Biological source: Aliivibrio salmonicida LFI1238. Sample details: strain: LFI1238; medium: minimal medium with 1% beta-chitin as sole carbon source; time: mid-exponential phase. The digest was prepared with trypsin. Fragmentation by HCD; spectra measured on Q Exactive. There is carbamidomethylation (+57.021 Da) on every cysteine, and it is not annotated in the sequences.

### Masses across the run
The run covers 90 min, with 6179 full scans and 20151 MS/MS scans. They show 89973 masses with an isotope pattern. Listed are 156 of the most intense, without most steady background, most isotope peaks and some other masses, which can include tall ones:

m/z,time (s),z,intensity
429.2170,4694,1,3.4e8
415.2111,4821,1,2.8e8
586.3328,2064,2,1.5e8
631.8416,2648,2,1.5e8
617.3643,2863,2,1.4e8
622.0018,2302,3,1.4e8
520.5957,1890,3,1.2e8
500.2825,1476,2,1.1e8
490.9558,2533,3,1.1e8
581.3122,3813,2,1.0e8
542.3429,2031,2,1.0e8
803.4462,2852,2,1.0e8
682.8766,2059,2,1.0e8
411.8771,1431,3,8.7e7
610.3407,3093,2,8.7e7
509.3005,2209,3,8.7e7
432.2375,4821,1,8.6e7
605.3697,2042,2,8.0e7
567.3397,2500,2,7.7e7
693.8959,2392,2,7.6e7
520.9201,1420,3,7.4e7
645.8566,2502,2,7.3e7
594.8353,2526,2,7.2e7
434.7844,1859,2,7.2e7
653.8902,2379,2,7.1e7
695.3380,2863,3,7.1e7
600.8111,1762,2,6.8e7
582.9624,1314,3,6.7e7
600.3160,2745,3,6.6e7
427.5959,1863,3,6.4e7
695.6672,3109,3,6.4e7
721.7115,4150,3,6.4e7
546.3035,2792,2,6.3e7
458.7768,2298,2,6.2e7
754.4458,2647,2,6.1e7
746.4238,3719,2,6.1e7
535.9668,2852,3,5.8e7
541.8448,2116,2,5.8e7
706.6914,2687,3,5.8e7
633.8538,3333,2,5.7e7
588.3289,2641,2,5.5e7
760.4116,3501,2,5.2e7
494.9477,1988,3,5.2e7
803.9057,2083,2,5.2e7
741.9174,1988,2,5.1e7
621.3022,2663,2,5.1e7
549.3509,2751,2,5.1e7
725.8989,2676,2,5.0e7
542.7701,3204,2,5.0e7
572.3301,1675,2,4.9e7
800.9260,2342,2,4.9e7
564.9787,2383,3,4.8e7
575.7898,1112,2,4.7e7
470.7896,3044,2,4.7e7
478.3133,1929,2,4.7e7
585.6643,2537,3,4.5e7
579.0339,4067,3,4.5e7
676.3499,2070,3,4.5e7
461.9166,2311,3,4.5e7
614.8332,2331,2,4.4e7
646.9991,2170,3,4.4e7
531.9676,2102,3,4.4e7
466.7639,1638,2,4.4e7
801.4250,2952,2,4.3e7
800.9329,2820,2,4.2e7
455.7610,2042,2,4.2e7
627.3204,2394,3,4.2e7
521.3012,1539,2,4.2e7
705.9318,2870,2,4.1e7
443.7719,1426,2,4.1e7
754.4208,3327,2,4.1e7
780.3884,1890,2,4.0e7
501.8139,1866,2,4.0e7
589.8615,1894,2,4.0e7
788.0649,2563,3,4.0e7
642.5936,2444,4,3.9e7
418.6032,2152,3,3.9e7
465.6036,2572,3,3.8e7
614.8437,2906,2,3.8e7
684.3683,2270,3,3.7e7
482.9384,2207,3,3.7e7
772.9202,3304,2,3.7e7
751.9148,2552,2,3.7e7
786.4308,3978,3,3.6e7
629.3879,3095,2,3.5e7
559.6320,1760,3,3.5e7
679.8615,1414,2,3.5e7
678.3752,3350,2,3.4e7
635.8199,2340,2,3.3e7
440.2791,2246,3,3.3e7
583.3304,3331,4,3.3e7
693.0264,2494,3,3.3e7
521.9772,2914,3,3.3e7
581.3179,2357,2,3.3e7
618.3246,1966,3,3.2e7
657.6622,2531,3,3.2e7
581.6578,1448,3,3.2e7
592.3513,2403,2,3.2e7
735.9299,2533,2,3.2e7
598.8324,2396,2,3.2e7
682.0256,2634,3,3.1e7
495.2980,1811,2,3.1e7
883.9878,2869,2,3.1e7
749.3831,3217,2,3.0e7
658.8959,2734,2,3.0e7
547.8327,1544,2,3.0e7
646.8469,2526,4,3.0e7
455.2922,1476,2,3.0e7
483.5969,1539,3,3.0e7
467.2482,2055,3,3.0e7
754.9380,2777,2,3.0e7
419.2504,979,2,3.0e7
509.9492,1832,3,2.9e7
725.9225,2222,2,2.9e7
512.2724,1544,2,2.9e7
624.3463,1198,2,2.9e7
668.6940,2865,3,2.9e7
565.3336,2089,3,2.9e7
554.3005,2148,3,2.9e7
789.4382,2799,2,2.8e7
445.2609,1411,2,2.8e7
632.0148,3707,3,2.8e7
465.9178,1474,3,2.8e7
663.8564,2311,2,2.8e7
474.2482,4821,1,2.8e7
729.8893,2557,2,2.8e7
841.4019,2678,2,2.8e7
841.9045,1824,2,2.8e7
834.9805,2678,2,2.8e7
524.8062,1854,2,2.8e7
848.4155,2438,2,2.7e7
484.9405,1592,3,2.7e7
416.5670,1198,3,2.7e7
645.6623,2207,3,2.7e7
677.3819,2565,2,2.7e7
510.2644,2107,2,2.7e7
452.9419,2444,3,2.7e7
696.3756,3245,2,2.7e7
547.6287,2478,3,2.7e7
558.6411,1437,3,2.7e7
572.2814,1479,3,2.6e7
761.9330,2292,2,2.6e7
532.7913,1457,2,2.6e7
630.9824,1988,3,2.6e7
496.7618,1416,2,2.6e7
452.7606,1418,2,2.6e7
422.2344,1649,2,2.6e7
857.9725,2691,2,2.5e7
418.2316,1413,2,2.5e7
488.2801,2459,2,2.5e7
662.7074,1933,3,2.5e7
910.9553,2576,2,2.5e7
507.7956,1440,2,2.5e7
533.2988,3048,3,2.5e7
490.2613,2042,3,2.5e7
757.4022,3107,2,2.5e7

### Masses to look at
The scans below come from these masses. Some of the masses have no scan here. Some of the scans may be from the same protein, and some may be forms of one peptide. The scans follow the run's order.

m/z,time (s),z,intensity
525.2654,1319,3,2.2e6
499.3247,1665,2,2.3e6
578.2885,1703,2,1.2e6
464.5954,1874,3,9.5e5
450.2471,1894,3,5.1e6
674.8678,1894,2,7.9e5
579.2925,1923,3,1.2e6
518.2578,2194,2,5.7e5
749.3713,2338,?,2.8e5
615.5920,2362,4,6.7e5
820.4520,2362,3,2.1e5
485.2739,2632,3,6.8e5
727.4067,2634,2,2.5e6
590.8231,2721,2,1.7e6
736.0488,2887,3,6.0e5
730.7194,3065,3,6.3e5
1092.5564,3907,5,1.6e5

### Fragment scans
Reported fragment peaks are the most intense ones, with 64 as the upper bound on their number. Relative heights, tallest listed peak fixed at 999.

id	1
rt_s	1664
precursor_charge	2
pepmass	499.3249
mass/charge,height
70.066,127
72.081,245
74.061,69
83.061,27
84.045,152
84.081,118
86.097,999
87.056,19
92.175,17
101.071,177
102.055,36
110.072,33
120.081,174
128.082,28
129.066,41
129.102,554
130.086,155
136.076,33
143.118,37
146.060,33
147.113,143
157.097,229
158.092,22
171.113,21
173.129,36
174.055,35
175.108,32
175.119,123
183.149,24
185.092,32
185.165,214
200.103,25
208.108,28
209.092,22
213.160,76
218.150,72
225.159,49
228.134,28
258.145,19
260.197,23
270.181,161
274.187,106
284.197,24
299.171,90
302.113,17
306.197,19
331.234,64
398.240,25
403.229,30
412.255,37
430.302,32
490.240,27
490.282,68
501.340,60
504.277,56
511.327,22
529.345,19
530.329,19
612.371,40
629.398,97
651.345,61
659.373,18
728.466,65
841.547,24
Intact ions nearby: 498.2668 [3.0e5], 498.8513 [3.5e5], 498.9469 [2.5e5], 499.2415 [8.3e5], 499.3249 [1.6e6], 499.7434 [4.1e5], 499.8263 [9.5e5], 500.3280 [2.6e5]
Ion assignments: 147.11 y1 +K, 218.15 y2 +A, 331.23 y3 +I, 430.30 y4 +V, 501.34 y5 +A, 629.40 y6 +Q, 728.47 y7 +V, 841.55 y8 +L, 157.10 b2 +GV, 270.18 b3 +L, 130.09 y1-NH3, 612.37 y6-NH3, 129.10 a2, 143.12 int AV-CO, 171.11 int AV, 185.17 int VL-CO, 200.10 int QA, 213.16 int VL, 228.13 int VQ, 284.20 int AVI, 299.17 int VQA, 398.24 int VQAV, 412.26 int LVQA, 72.08 immonium V, 84.05 immonium Q-NH3, 84.08 immonium K-NH3, 86.10 immonium L/I, 101.07 immonium Q
Ranking:
* GVLVQAVIAK, probability 99%
Source protein: Glutaredoxin (VSAL_I1529, B6ELB1)

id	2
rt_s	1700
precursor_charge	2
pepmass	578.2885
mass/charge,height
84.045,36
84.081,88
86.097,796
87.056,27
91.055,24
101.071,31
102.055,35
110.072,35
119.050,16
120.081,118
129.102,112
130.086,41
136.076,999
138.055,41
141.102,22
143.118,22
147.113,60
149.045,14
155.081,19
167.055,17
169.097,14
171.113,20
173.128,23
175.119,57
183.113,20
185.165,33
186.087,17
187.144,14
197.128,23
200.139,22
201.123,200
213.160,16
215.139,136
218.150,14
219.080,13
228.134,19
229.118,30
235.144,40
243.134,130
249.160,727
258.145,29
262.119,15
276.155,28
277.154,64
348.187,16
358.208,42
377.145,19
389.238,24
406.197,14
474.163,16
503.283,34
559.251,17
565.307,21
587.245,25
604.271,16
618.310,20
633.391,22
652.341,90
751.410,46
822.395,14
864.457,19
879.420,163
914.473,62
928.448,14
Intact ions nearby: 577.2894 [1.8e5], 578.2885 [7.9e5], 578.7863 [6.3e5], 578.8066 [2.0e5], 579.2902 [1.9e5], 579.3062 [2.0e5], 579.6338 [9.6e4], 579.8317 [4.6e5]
Ion assignments: 147.11 y1 +K, 276.16 y2 +E, 389.24 y3 +L, 503.28 y4 +N, 618.31 y5 +D, 822.40 y7 +GF, 879.42 y8 +G, 277.15 b2 +YI, 129.10 y1-H2O, 130.09 y1-NH3, 258.15 y2-H2O, 249.16 a2, 143.12 int IG-CO, 171.11 int IG, 200.14 int NL-CO, 215.14 int LE-CO, 228.13 int NL, 243.13 int LE, 262.12 int GGF, 377.15 int FDN, 84.05 immonium E-H2O, 84.08 immonium K-NH3, 86.10 immonium L/I, 87.06 immonium N, 102.06 immonium E, 120.08 immonium F, 136.08 immonium Y
Ranking:
* YIGGFDNLEK, probability 99%
Source protein: Glutaredoxin (VSAL_I1529, B6ELB1)

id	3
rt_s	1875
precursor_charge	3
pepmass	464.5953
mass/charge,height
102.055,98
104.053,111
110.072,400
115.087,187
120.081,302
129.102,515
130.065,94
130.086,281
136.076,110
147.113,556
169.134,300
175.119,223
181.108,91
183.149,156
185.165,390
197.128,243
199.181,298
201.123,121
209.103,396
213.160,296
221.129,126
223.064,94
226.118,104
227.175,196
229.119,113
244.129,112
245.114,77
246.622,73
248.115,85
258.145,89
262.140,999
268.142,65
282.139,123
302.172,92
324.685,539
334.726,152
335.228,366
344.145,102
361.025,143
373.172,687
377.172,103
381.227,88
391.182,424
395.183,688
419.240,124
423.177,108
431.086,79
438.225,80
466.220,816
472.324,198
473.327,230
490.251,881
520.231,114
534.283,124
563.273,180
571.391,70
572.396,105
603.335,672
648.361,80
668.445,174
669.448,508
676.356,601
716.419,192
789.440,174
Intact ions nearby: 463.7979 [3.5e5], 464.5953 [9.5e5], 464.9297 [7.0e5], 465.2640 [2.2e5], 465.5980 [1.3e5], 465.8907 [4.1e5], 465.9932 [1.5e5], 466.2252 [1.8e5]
Ion assignments: 147.11 y1 +K, 262.14 y2 +D, 391.18 y3 +E, 490.25 y4 +V, 603.34 y5 +I, 302.17 y5^2, 716.42 y6 +I, 395.18 b3 +AWH, 466.22 b4 +A, 563.27 b5 +P, 282.14 b5^2, 676.36 b6 +I, 789.44 b7 +I, 129.10 y1-H2O, 130.09 y1-NH3, 244.13 y2-H2O, 245.11 y2-NH3, 373.17 y3-H2O, 377.17 b3-H2O, 438.23 a4, 648.36 a6, 181.11 int HA-CO, 185.17 int IV-CO, 199.18 int II-CO, 201.12 int VE-CO, 209.10 int HA, 213.16 int IV, 227.18 int II, 229.12 int VE, 344.15 int VED, 419.24 int HAPI, 102.06 immonium E, 110.07 immonium H
Ranking:
* AWHAPIIIVEDK, probability 99%
Source protein: Glutaredoxin (VSAL_I1529, B6ELB1)
Apparently also in the isolation window: SGLPVIIAR, 2+, precursor 463.30. Ions: 175.12 y1, 258.15 b3, 472.32 y4, 571.39 y5, 668.45 y6

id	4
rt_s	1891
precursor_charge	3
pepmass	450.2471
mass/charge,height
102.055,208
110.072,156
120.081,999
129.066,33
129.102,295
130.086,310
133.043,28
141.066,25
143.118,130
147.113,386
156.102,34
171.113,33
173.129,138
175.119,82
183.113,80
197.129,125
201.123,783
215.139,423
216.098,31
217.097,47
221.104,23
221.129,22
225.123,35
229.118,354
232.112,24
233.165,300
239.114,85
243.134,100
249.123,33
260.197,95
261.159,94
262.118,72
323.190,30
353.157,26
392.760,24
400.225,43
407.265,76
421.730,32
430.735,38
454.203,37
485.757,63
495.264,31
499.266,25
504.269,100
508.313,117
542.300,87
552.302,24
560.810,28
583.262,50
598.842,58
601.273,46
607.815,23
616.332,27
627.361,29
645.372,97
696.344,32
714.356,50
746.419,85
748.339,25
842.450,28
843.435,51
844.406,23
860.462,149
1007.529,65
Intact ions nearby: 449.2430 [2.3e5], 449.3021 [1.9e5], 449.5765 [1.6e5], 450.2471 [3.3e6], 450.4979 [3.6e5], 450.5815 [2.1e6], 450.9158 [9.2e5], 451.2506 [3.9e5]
Ion assignments: 147.11 y1 +K, 260.20 y2 +I, 407.27 y3 +F, 508.31 y4 +T, 645.37 y5 +H, 323.19 y5^2, 746.42 y6 +T, 860.46 y7 +N, 430.74 y7^2, 1007.53 y8 +F, 504.27 y8^2, 560.81 y9^2 +L, 229.12 b2 +VE, 129.10 y1-H2O, 130.09 y1-NH3, 627.36 y5-H2O, 842.45 y7-H2O, 843.44 y7-NH3, 421.73 y7-H2O^2, 495.26 y8-H2O^2, 552.30 y9-NH3^2, 616.33 y10-H2O^2, 201.12 a2, 215.14 int EL-CO, 216.10 int NT, 221.10 int TH-H2O, 221.13 int TF-CO, 225.12 int EL-H2O, 233.17 int LF-CO, 239.11 int TH, 243.13 int EL, 249.12 int TF, 261.16 int LF, 262.12 int FN, 353.16 int NTH, 454.20 int NTHT, 499.27 int HTFI, 102.06 immonium E, 110.07 immonium H, 120.08 immonium F
Ranking:
* VELFNTHTFIK, probability 99%
Source protein: Membrane protein (VSAL_I3051, B6EHF6)

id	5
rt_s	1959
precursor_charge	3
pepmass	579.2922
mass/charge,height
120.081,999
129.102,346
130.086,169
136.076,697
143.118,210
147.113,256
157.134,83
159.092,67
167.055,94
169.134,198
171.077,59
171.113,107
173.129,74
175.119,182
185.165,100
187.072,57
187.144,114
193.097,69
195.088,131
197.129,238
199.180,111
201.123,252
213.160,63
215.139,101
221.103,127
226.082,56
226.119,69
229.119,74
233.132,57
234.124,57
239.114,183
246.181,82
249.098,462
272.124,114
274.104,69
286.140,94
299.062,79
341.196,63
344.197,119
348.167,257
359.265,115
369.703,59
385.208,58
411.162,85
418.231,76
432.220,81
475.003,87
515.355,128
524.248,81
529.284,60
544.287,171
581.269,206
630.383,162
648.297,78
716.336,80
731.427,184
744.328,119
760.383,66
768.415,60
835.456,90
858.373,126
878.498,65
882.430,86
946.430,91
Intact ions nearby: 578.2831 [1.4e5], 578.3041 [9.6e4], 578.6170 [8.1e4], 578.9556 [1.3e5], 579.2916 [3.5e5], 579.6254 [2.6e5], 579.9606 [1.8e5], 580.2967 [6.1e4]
Ion assignments: 147.11 y1 +K, 246.18 y2 +V, 359.27 y3 +L, 515.36 y5 +GV, 630.38 y6 +D, 731.43 y7 +T, 878.50 y8 +F, 239.11 b2 +TH, 411.16 b4 +GD, 524.25 b5 +I, 581.27 b6 +G, 744.33 b7 +Y, 858.37 b8 +N, 129.10 y1-H2O, 130.09 y1-NH3, 221.10 b2-H2O, 716.34 a7, 143.12 int IG-CO, 171.11 int IG, 185.17 int VL-CO, 195.09 int HG, 201.12 int DI-CO, 213.16 int VL, 229.12 int DI, 272.12 int DGV, 274.10 int TDG, 286.14 int GDI, 385.21 int DGVL, 120.08 immonium F, 136.08 immonium Y
Ranking:
* THGDIGYNFTDGVLVK, probability 99%
Source protein: Nucleoprotein/polynucleotide-associated enzyme (VSAL_II0776, B6ES45)

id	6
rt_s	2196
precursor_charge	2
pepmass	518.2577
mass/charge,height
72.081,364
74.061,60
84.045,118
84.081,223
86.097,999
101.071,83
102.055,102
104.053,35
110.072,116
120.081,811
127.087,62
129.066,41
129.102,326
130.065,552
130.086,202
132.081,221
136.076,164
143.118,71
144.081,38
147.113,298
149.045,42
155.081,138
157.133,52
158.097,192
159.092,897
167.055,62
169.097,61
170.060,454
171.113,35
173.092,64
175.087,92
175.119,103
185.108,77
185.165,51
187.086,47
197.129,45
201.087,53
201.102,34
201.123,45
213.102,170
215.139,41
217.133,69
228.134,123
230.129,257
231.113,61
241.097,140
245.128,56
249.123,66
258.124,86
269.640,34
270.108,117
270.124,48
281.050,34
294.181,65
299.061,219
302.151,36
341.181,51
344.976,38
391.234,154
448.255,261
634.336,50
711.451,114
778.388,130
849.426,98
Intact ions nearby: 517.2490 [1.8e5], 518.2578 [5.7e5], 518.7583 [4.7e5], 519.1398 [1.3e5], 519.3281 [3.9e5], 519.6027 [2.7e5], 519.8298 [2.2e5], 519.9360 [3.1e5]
Ion assignments: 147.11 y1 +K, 294.18 y2 +F, 391.23 y3 +P, 448.26 y4 +G, 634.34 y5 +W, 778.39 y7 +GS, 849.43 y8 +A, 258.12 b2 +WA, 129.10 y1-H2O, 130.09 y1-NH3, 230.13 a2, 302.15 int GPF, 84.08 immonium K-NH3, 120.08 immonium F, 159.09 immonium W
Ranking:
* WAGSWGPFK, probability 99%
Source protein: Glutaredoxin (VSAL_I1529, B6ELB1)

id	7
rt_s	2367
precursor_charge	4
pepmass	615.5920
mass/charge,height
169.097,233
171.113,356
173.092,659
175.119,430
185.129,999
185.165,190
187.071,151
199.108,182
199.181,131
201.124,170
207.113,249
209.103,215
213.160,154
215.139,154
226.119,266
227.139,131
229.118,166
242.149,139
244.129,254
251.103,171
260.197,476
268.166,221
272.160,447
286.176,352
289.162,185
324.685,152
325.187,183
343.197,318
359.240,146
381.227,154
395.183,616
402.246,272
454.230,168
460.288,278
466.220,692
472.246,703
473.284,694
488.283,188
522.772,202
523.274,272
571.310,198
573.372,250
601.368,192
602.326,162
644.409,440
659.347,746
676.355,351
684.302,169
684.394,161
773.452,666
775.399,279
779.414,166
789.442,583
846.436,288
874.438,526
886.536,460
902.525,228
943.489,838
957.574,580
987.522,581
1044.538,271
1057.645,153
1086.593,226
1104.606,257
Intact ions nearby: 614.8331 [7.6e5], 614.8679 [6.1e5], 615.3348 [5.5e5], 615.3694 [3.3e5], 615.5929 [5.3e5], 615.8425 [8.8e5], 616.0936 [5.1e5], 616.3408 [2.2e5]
Against scan 3, this peptide measures about 1067.57 Da heavier. The peaks in common include scan 3's b3, b4, b6 and b7.
Ion assignments: 175.12 y1 +R, 289.16 y2 +N, 402.25 y3 +L, 473.28 y4 +A, 602.33 y5 +E, 659.35 y6 +G, 874.44 y8 +SQ, 987.52 y9 +I, 1086.59 y10 +V, 779.41 y14^2, 395.18 b3 +AWH, 466.22 b4 +A, 676.36 b6 +PI, 789.44 b7 +I, 902.53 b8 +I, 343.20 int DKV
Ranking:
* AWHAPIIIVEDKVISQGEALNR, probability 99%
Source protein: Glutaredoxin (VSAL_I1529, B6ELB1)
Apparently also in the isolation window: AITPAVWDDLK, 2+, precursor 614.83. Ions: 185.13 b2, 260.20 y2, 286.18 b3, 775.40 y6, 846.44 y7, 943.49 y8, 1044.54 y9

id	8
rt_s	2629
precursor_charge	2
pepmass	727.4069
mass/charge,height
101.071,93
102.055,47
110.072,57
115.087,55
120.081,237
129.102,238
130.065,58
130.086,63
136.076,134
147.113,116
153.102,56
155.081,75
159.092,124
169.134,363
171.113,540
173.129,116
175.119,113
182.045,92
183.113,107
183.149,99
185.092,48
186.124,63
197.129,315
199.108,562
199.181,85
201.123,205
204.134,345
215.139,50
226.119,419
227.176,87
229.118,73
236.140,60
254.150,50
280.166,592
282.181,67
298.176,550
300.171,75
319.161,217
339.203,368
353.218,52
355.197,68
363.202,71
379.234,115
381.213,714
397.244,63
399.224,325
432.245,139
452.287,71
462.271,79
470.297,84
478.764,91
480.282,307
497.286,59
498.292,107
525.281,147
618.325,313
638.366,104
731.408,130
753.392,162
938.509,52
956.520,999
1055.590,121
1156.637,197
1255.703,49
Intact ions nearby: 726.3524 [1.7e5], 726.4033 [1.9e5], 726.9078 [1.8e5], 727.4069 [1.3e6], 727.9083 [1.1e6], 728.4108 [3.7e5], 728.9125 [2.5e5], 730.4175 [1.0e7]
Ion assignments: 147.11 y1 +K, 204.13 y2 +G, 319.16 y3 +D, 432.25 y4 +L, 618.33 y5 +W, 731.41 y6 +I, 956.52 y8 +PQ, 478.76 y8^2, 1055.59 y9 +V, 1156.64 y10 +T, 1255.70 y11 +V, 199.11 b2 +TP, 298.18 b3 +V, 399.22 b4 +T, 498.29 b5 +V, 129.10 y1-H2O, 130.09 y1-NH3, 186.12 y2-H2O, 938.51 y8-H2O, 280.17 b3-H2O, 381.21 b4-H2O, 480.28 b5-H2O, 171.11 a2, 470.30 a5, 169.13 int PV-CO, 173.13 int VT-CO, 183.11 int VT-H2O, 197.13 int PV, 201.12 int VT, 226.12 int PQ, 229.12 int LD, 300.17 int IW, 339.20 int PQI, 397.24 int PVTV, 525.28 int PQIW, 638.37 int PQIWL, 753.39 int PQIWLD, 101.07 immonium Q, 159.09 immonium W
Ranking:
* TPVTVPQIWLDGK, probability 99%
Source protein: Glutaredoxin (VSAL_I1529, B6ELB1)

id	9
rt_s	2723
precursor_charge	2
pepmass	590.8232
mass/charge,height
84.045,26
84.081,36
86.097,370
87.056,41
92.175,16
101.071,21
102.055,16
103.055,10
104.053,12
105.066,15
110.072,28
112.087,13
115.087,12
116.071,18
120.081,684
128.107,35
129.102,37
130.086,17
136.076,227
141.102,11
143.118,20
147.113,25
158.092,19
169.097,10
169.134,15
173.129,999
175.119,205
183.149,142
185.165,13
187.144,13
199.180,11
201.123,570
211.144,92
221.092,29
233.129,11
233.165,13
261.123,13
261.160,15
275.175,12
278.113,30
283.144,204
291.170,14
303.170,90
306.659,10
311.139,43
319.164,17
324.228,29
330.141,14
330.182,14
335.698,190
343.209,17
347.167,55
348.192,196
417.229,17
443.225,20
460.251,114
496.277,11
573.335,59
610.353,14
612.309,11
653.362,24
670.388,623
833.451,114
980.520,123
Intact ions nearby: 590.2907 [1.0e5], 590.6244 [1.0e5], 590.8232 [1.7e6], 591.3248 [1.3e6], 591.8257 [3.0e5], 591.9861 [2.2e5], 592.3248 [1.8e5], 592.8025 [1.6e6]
Ion assignments: 175.12 y1 +R, 347.17 y3 +GD, 460.25 y4 +L, 573.34 y5 +I, 670.39 y6 +P, 335.70 y6^2, 833.45 y7 +Y, 417.23 y7^2, 980.52 y8 +F, 201.12 b2 +SI, 348.19 b3 +F, 158.09 y1-NH3, 330.14 y3-NH3, 443.23 y4-NH3, 653.36 y6-NH3, 330.18 b3-H2O, 173.13 a2, 183.15 int PI-CO, 211.14 int PI, 233.13 int YP-CO, 233.17 int IF-CO, 261.12 int YP, 261.16 int IF, 283.14 int FY-CO, 311.14 int FY, 324.23 int PIL, 496.28 int PILGD, 86.10 immonium L/I, 112.09 immonium R-NH3, 120.08 immonium F, 136.08 immonium Y
Ranking:
* SIFYPILGDR, probability 99%
Source protein: Transporter, BCCT family (VSAL_I0098, B6EP57)

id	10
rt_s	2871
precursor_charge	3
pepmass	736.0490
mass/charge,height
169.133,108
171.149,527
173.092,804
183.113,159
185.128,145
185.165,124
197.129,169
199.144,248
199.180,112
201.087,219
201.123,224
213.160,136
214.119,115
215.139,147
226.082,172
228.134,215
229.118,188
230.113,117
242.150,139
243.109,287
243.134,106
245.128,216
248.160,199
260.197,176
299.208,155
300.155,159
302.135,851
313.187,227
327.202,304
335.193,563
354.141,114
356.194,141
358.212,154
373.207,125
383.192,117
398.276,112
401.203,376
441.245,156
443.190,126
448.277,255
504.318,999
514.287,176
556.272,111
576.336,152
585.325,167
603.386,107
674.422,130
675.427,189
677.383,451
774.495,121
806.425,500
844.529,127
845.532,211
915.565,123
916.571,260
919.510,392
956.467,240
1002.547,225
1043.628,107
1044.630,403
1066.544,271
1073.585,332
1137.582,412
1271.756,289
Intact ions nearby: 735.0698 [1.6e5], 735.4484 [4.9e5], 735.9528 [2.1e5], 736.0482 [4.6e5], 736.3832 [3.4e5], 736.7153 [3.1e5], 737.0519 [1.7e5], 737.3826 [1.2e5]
Ion assignments: 248.16 y2 +TK, 335.19 y3 +S, 448.28 y4 +I, 576.34 y5 +Q, 677.38 y6 +T, 806.43 y7 +E, 919.51 y8 +L, 1066.54 y9 +M[Oxidation], 1137.58 y10 +A, 173.09 b2 +TA, 302.14 b3 +E, 401.20 b4 +V, 514.29 b5 +L, 585.33 b6 +A, 956.47 b9 +ENQ, 1002.55 y9-CH4SO, 1073.59 y10-CH4SO, 383.19 b4-H2O, 373.21 a4, 300.16 int AEV, 313.19 int QLA, 356.19 int NQL, 443.19 int AENQ
Ranking:
* TAEVLAENQLAM[Oxidation]LETQISTK, probability 99%
Source protein: Membrane protein (VSAL_I3051, B6EHF6)

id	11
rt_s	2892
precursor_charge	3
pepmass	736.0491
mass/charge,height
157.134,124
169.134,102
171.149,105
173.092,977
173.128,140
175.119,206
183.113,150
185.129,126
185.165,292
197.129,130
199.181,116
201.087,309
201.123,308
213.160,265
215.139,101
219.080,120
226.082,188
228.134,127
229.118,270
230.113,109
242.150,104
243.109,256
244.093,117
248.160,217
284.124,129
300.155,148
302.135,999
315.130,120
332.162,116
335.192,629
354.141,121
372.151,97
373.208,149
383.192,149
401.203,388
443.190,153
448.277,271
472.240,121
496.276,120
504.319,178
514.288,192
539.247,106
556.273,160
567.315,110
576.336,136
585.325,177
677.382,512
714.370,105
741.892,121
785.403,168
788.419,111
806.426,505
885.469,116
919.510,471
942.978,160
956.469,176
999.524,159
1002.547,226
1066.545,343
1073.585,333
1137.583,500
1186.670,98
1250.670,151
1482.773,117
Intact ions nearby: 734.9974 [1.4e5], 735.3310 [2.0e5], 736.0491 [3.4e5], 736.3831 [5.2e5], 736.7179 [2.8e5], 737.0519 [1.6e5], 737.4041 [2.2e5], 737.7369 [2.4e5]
The same precursor as scan 10 and at about the same time. Shared peaks include that scan's y3, y4, y5, y6, y7, y8, y9 and y10.
Ion assignments: 248.16 y2 +TK, 335.19 y3 +S, 448.28 y4 +I, 576.34 y5 +Q, 677.38 y6 +T, 806.43 y7 +E, 919.51 y8 +L, 1066.55 y9 +M[Oxidation], 1137.58 y10 +A, 1250.67 y11 +L, 173.09 b2 +TA, 302.14 b3 +E, 401.20 b4 +V, 514.29 b5 +L, 585.33 b6 +A, 714.37 b7 +E, 956.47 b9 +NQ, 788.42 y7-H2O, 1002.55 y9-CH4SO, 1073.59 y10-CH4SO, 1186.67 y11-CH4SO, 284.12 b3-H2O, 383.19 b4-H2O, 496.28 b5-H2O, 567.32 b6-H2O, 373.21 a4, 157.13 int LA-CO, 173.13 int IS-CO, 183.11 int IS-H2O, 185.13 int LA, 185.17 int VL-CO, 201.09 int AE, 201.12 int IS, 213.16 int VL, 219.08 int AM[Oxidation], 226.08 int EN-H2O, 229.12 int EV, 230.11 int TQ, 242.15 int QL, 243.11 int NQ, 244.09 int EN, 300.16 int AEV, 315.13 int AEN, 332.16 int LAM[Oxidation], 354.14 int ENQ-H2O, 372.15 int ENQ, 443.19 int AENQ, 472.24 int LETQ
Ranking:
* TAEVLAENQLAM[Oxidation]LETQISTK, probability 99%
Source protein: Membrane protein (VSAL_I3051, B6EHF6)

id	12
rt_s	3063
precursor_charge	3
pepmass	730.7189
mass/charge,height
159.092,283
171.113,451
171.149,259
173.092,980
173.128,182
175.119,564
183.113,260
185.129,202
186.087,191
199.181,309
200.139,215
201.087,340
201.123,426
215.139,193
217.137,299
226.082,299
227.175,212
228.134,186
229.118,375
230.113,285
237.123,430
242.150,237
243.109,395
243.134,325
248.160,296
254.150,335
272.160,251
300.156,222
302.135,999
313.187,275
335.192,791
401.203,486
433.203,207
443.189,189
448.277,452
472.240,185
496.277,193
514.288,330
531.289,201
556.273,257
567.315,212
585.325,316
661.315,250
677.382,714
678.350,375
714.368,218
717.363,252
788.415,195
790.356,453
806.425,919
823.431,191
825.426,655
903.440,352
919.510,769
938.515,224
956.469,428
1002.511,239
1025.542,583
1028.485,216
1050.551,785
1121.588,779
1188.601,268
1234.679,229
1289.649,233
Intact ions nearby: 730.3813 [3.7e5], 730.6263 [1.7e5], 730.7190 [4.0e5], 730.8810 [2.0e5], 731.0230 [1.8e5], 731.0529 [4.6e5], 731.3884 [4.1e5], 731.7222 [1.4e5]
Compared with scan 10, this peptide measures about 15.99 Da lighter. Recurring here: that scan's b6, b9, y2, y3, y4, y6, y7 and y8. Moved by the same mass: that scan's y9 to 1050.55, y10 to 1121.59.
Ion assignments: 248.16 y2 +TK, 335.19 y3 +S, 448.28 y4 +I, 677.38 y6 +TQ, 806.43 y7 +E, 919.51 y8 +L, 1050.55 y9 +M, 1121.59 y10 +A, 1234.68 y11 +L, 173.09 b2 +TA, 302.14 b3 +E, 401.20 b4 +V, 514.29 b5 +L, 585.33 b6 +A, 714.37 b7 +E, 956.47 b9 +NQ, 788.42 y7-H2O, 496.28 b5-H2O, 567.32 b6-H2O, 173.13 int IS-CO, 183.11 int IS-H2O, 185.13 int LA, 201.09 int AE, 201.12 int IS, 215.14 int LE-CO, 229.12 int EV, 230.11 int TQ, 242.15 int QL, 243.11 int NQ, 243.13 int LE, 300.16 int AEV, 313.19 int QLA, 443.19 int AENQ, 472.24 int LETQ
Ranking:
* TAEVLAENQLAMLETQISTK, probability 99%
Source protein: Membrane protein (VSAL_I3051, B6EHF6)

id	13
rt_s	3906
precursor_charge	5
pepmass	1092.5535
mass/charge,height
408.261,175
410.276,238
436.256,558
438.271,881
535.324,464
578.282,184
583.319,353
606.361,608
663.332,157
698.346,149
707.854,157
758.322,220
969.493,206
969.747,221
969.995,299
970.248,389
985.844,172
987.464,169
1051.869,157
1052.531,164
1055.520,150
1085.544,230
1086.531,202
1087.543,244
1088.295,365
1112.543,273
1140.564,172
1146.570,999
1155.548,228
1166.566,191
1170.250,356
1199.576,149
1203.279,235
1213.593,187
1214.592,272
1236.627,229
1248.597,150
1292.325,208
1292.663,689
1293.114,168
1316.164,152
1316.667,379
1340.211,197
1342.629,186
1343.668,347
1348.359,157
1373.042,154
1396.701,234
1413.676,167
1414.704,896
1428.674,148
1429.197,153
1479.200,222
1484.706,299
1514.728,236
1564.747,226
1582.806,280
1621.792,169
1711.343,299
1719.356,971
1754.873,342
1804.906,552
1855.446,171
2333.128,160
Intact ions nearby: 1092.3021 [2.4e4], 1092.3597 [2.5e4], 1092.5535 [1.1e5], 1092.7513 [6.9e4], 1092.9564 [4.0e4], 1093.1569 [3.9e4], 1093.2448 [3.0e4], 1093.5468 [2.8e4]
Ion assignments: no assignments
Ranking: no reliable match

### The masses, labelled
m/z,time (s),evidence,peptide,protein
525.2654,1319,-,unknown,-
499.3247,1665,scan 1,GVLVQAVIAK,Glutaredoxin (B6ELB1)
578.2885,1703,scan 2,YIGGFDNLEK,Glutaredoxin (B6ELB1)
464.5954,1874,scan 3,AWHAPIIIVEDK,Glutaredoxin (B6ELB1)
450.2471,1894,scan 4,VELFNTHTFIK,Membrane protein (B6EHF6)
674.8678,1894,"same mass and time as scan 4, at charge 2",VELFNTHTFIK,Membrane protein (B6EHF6)
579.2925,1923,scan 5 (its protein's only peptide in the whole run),THGDIGYNFTDGVLVK,Nucleoprotein/polynucleotide-associated enzyme (B6ES45) (rests on one peptide)
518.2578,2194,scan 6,WAGSWGPFK,Glutaredoxin (B6ELB1)
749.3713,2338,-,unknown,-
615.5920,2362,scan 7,AWHAPIIIVEDKVISQGEALNR,Glutaredoxin (B6ELB1)
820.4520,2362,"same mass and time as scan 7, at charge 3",AWHAPIIIVEDKVISQGEALNR,Glutaredoxin (B6ELB1)
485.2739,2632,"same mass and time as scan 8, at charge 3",TPVTVPQIWLDGK,Glutaredoxin (B6ELB1)
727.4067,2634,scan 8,TPVTVPQIWLDGK,Glutaredoxin (B6ELB1)
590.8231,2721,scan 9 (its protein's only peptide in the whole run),SIFYPILGDR,"Transporter, BCCT family (B6EP57) (rests on one peptide)"
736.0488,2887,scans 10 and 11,TAEVLAENQLAM[Oxidation]LETQISTK,Membrane protein (B6EHF6)
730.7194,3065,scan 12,TAEVLAENQLAMLETQISTK,Membrane protein (B6EHF6)
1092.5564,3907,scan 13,unknown,-

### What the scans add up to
- Scans 1, 2, 3, 6, 7 and 8: 6 peptides of Glutaredoxin (VSAL_I1529, B6ELB1). These scans cover residues 11-19, 66-97 and 159-181 of its 187 residues.
- Scans 4, 10, 11 and 12: 2 peptides of Membrane protein (VSAL_I3051, B6EHF6). These scans cover residues 24-34 and 45-64 of its 109 residues.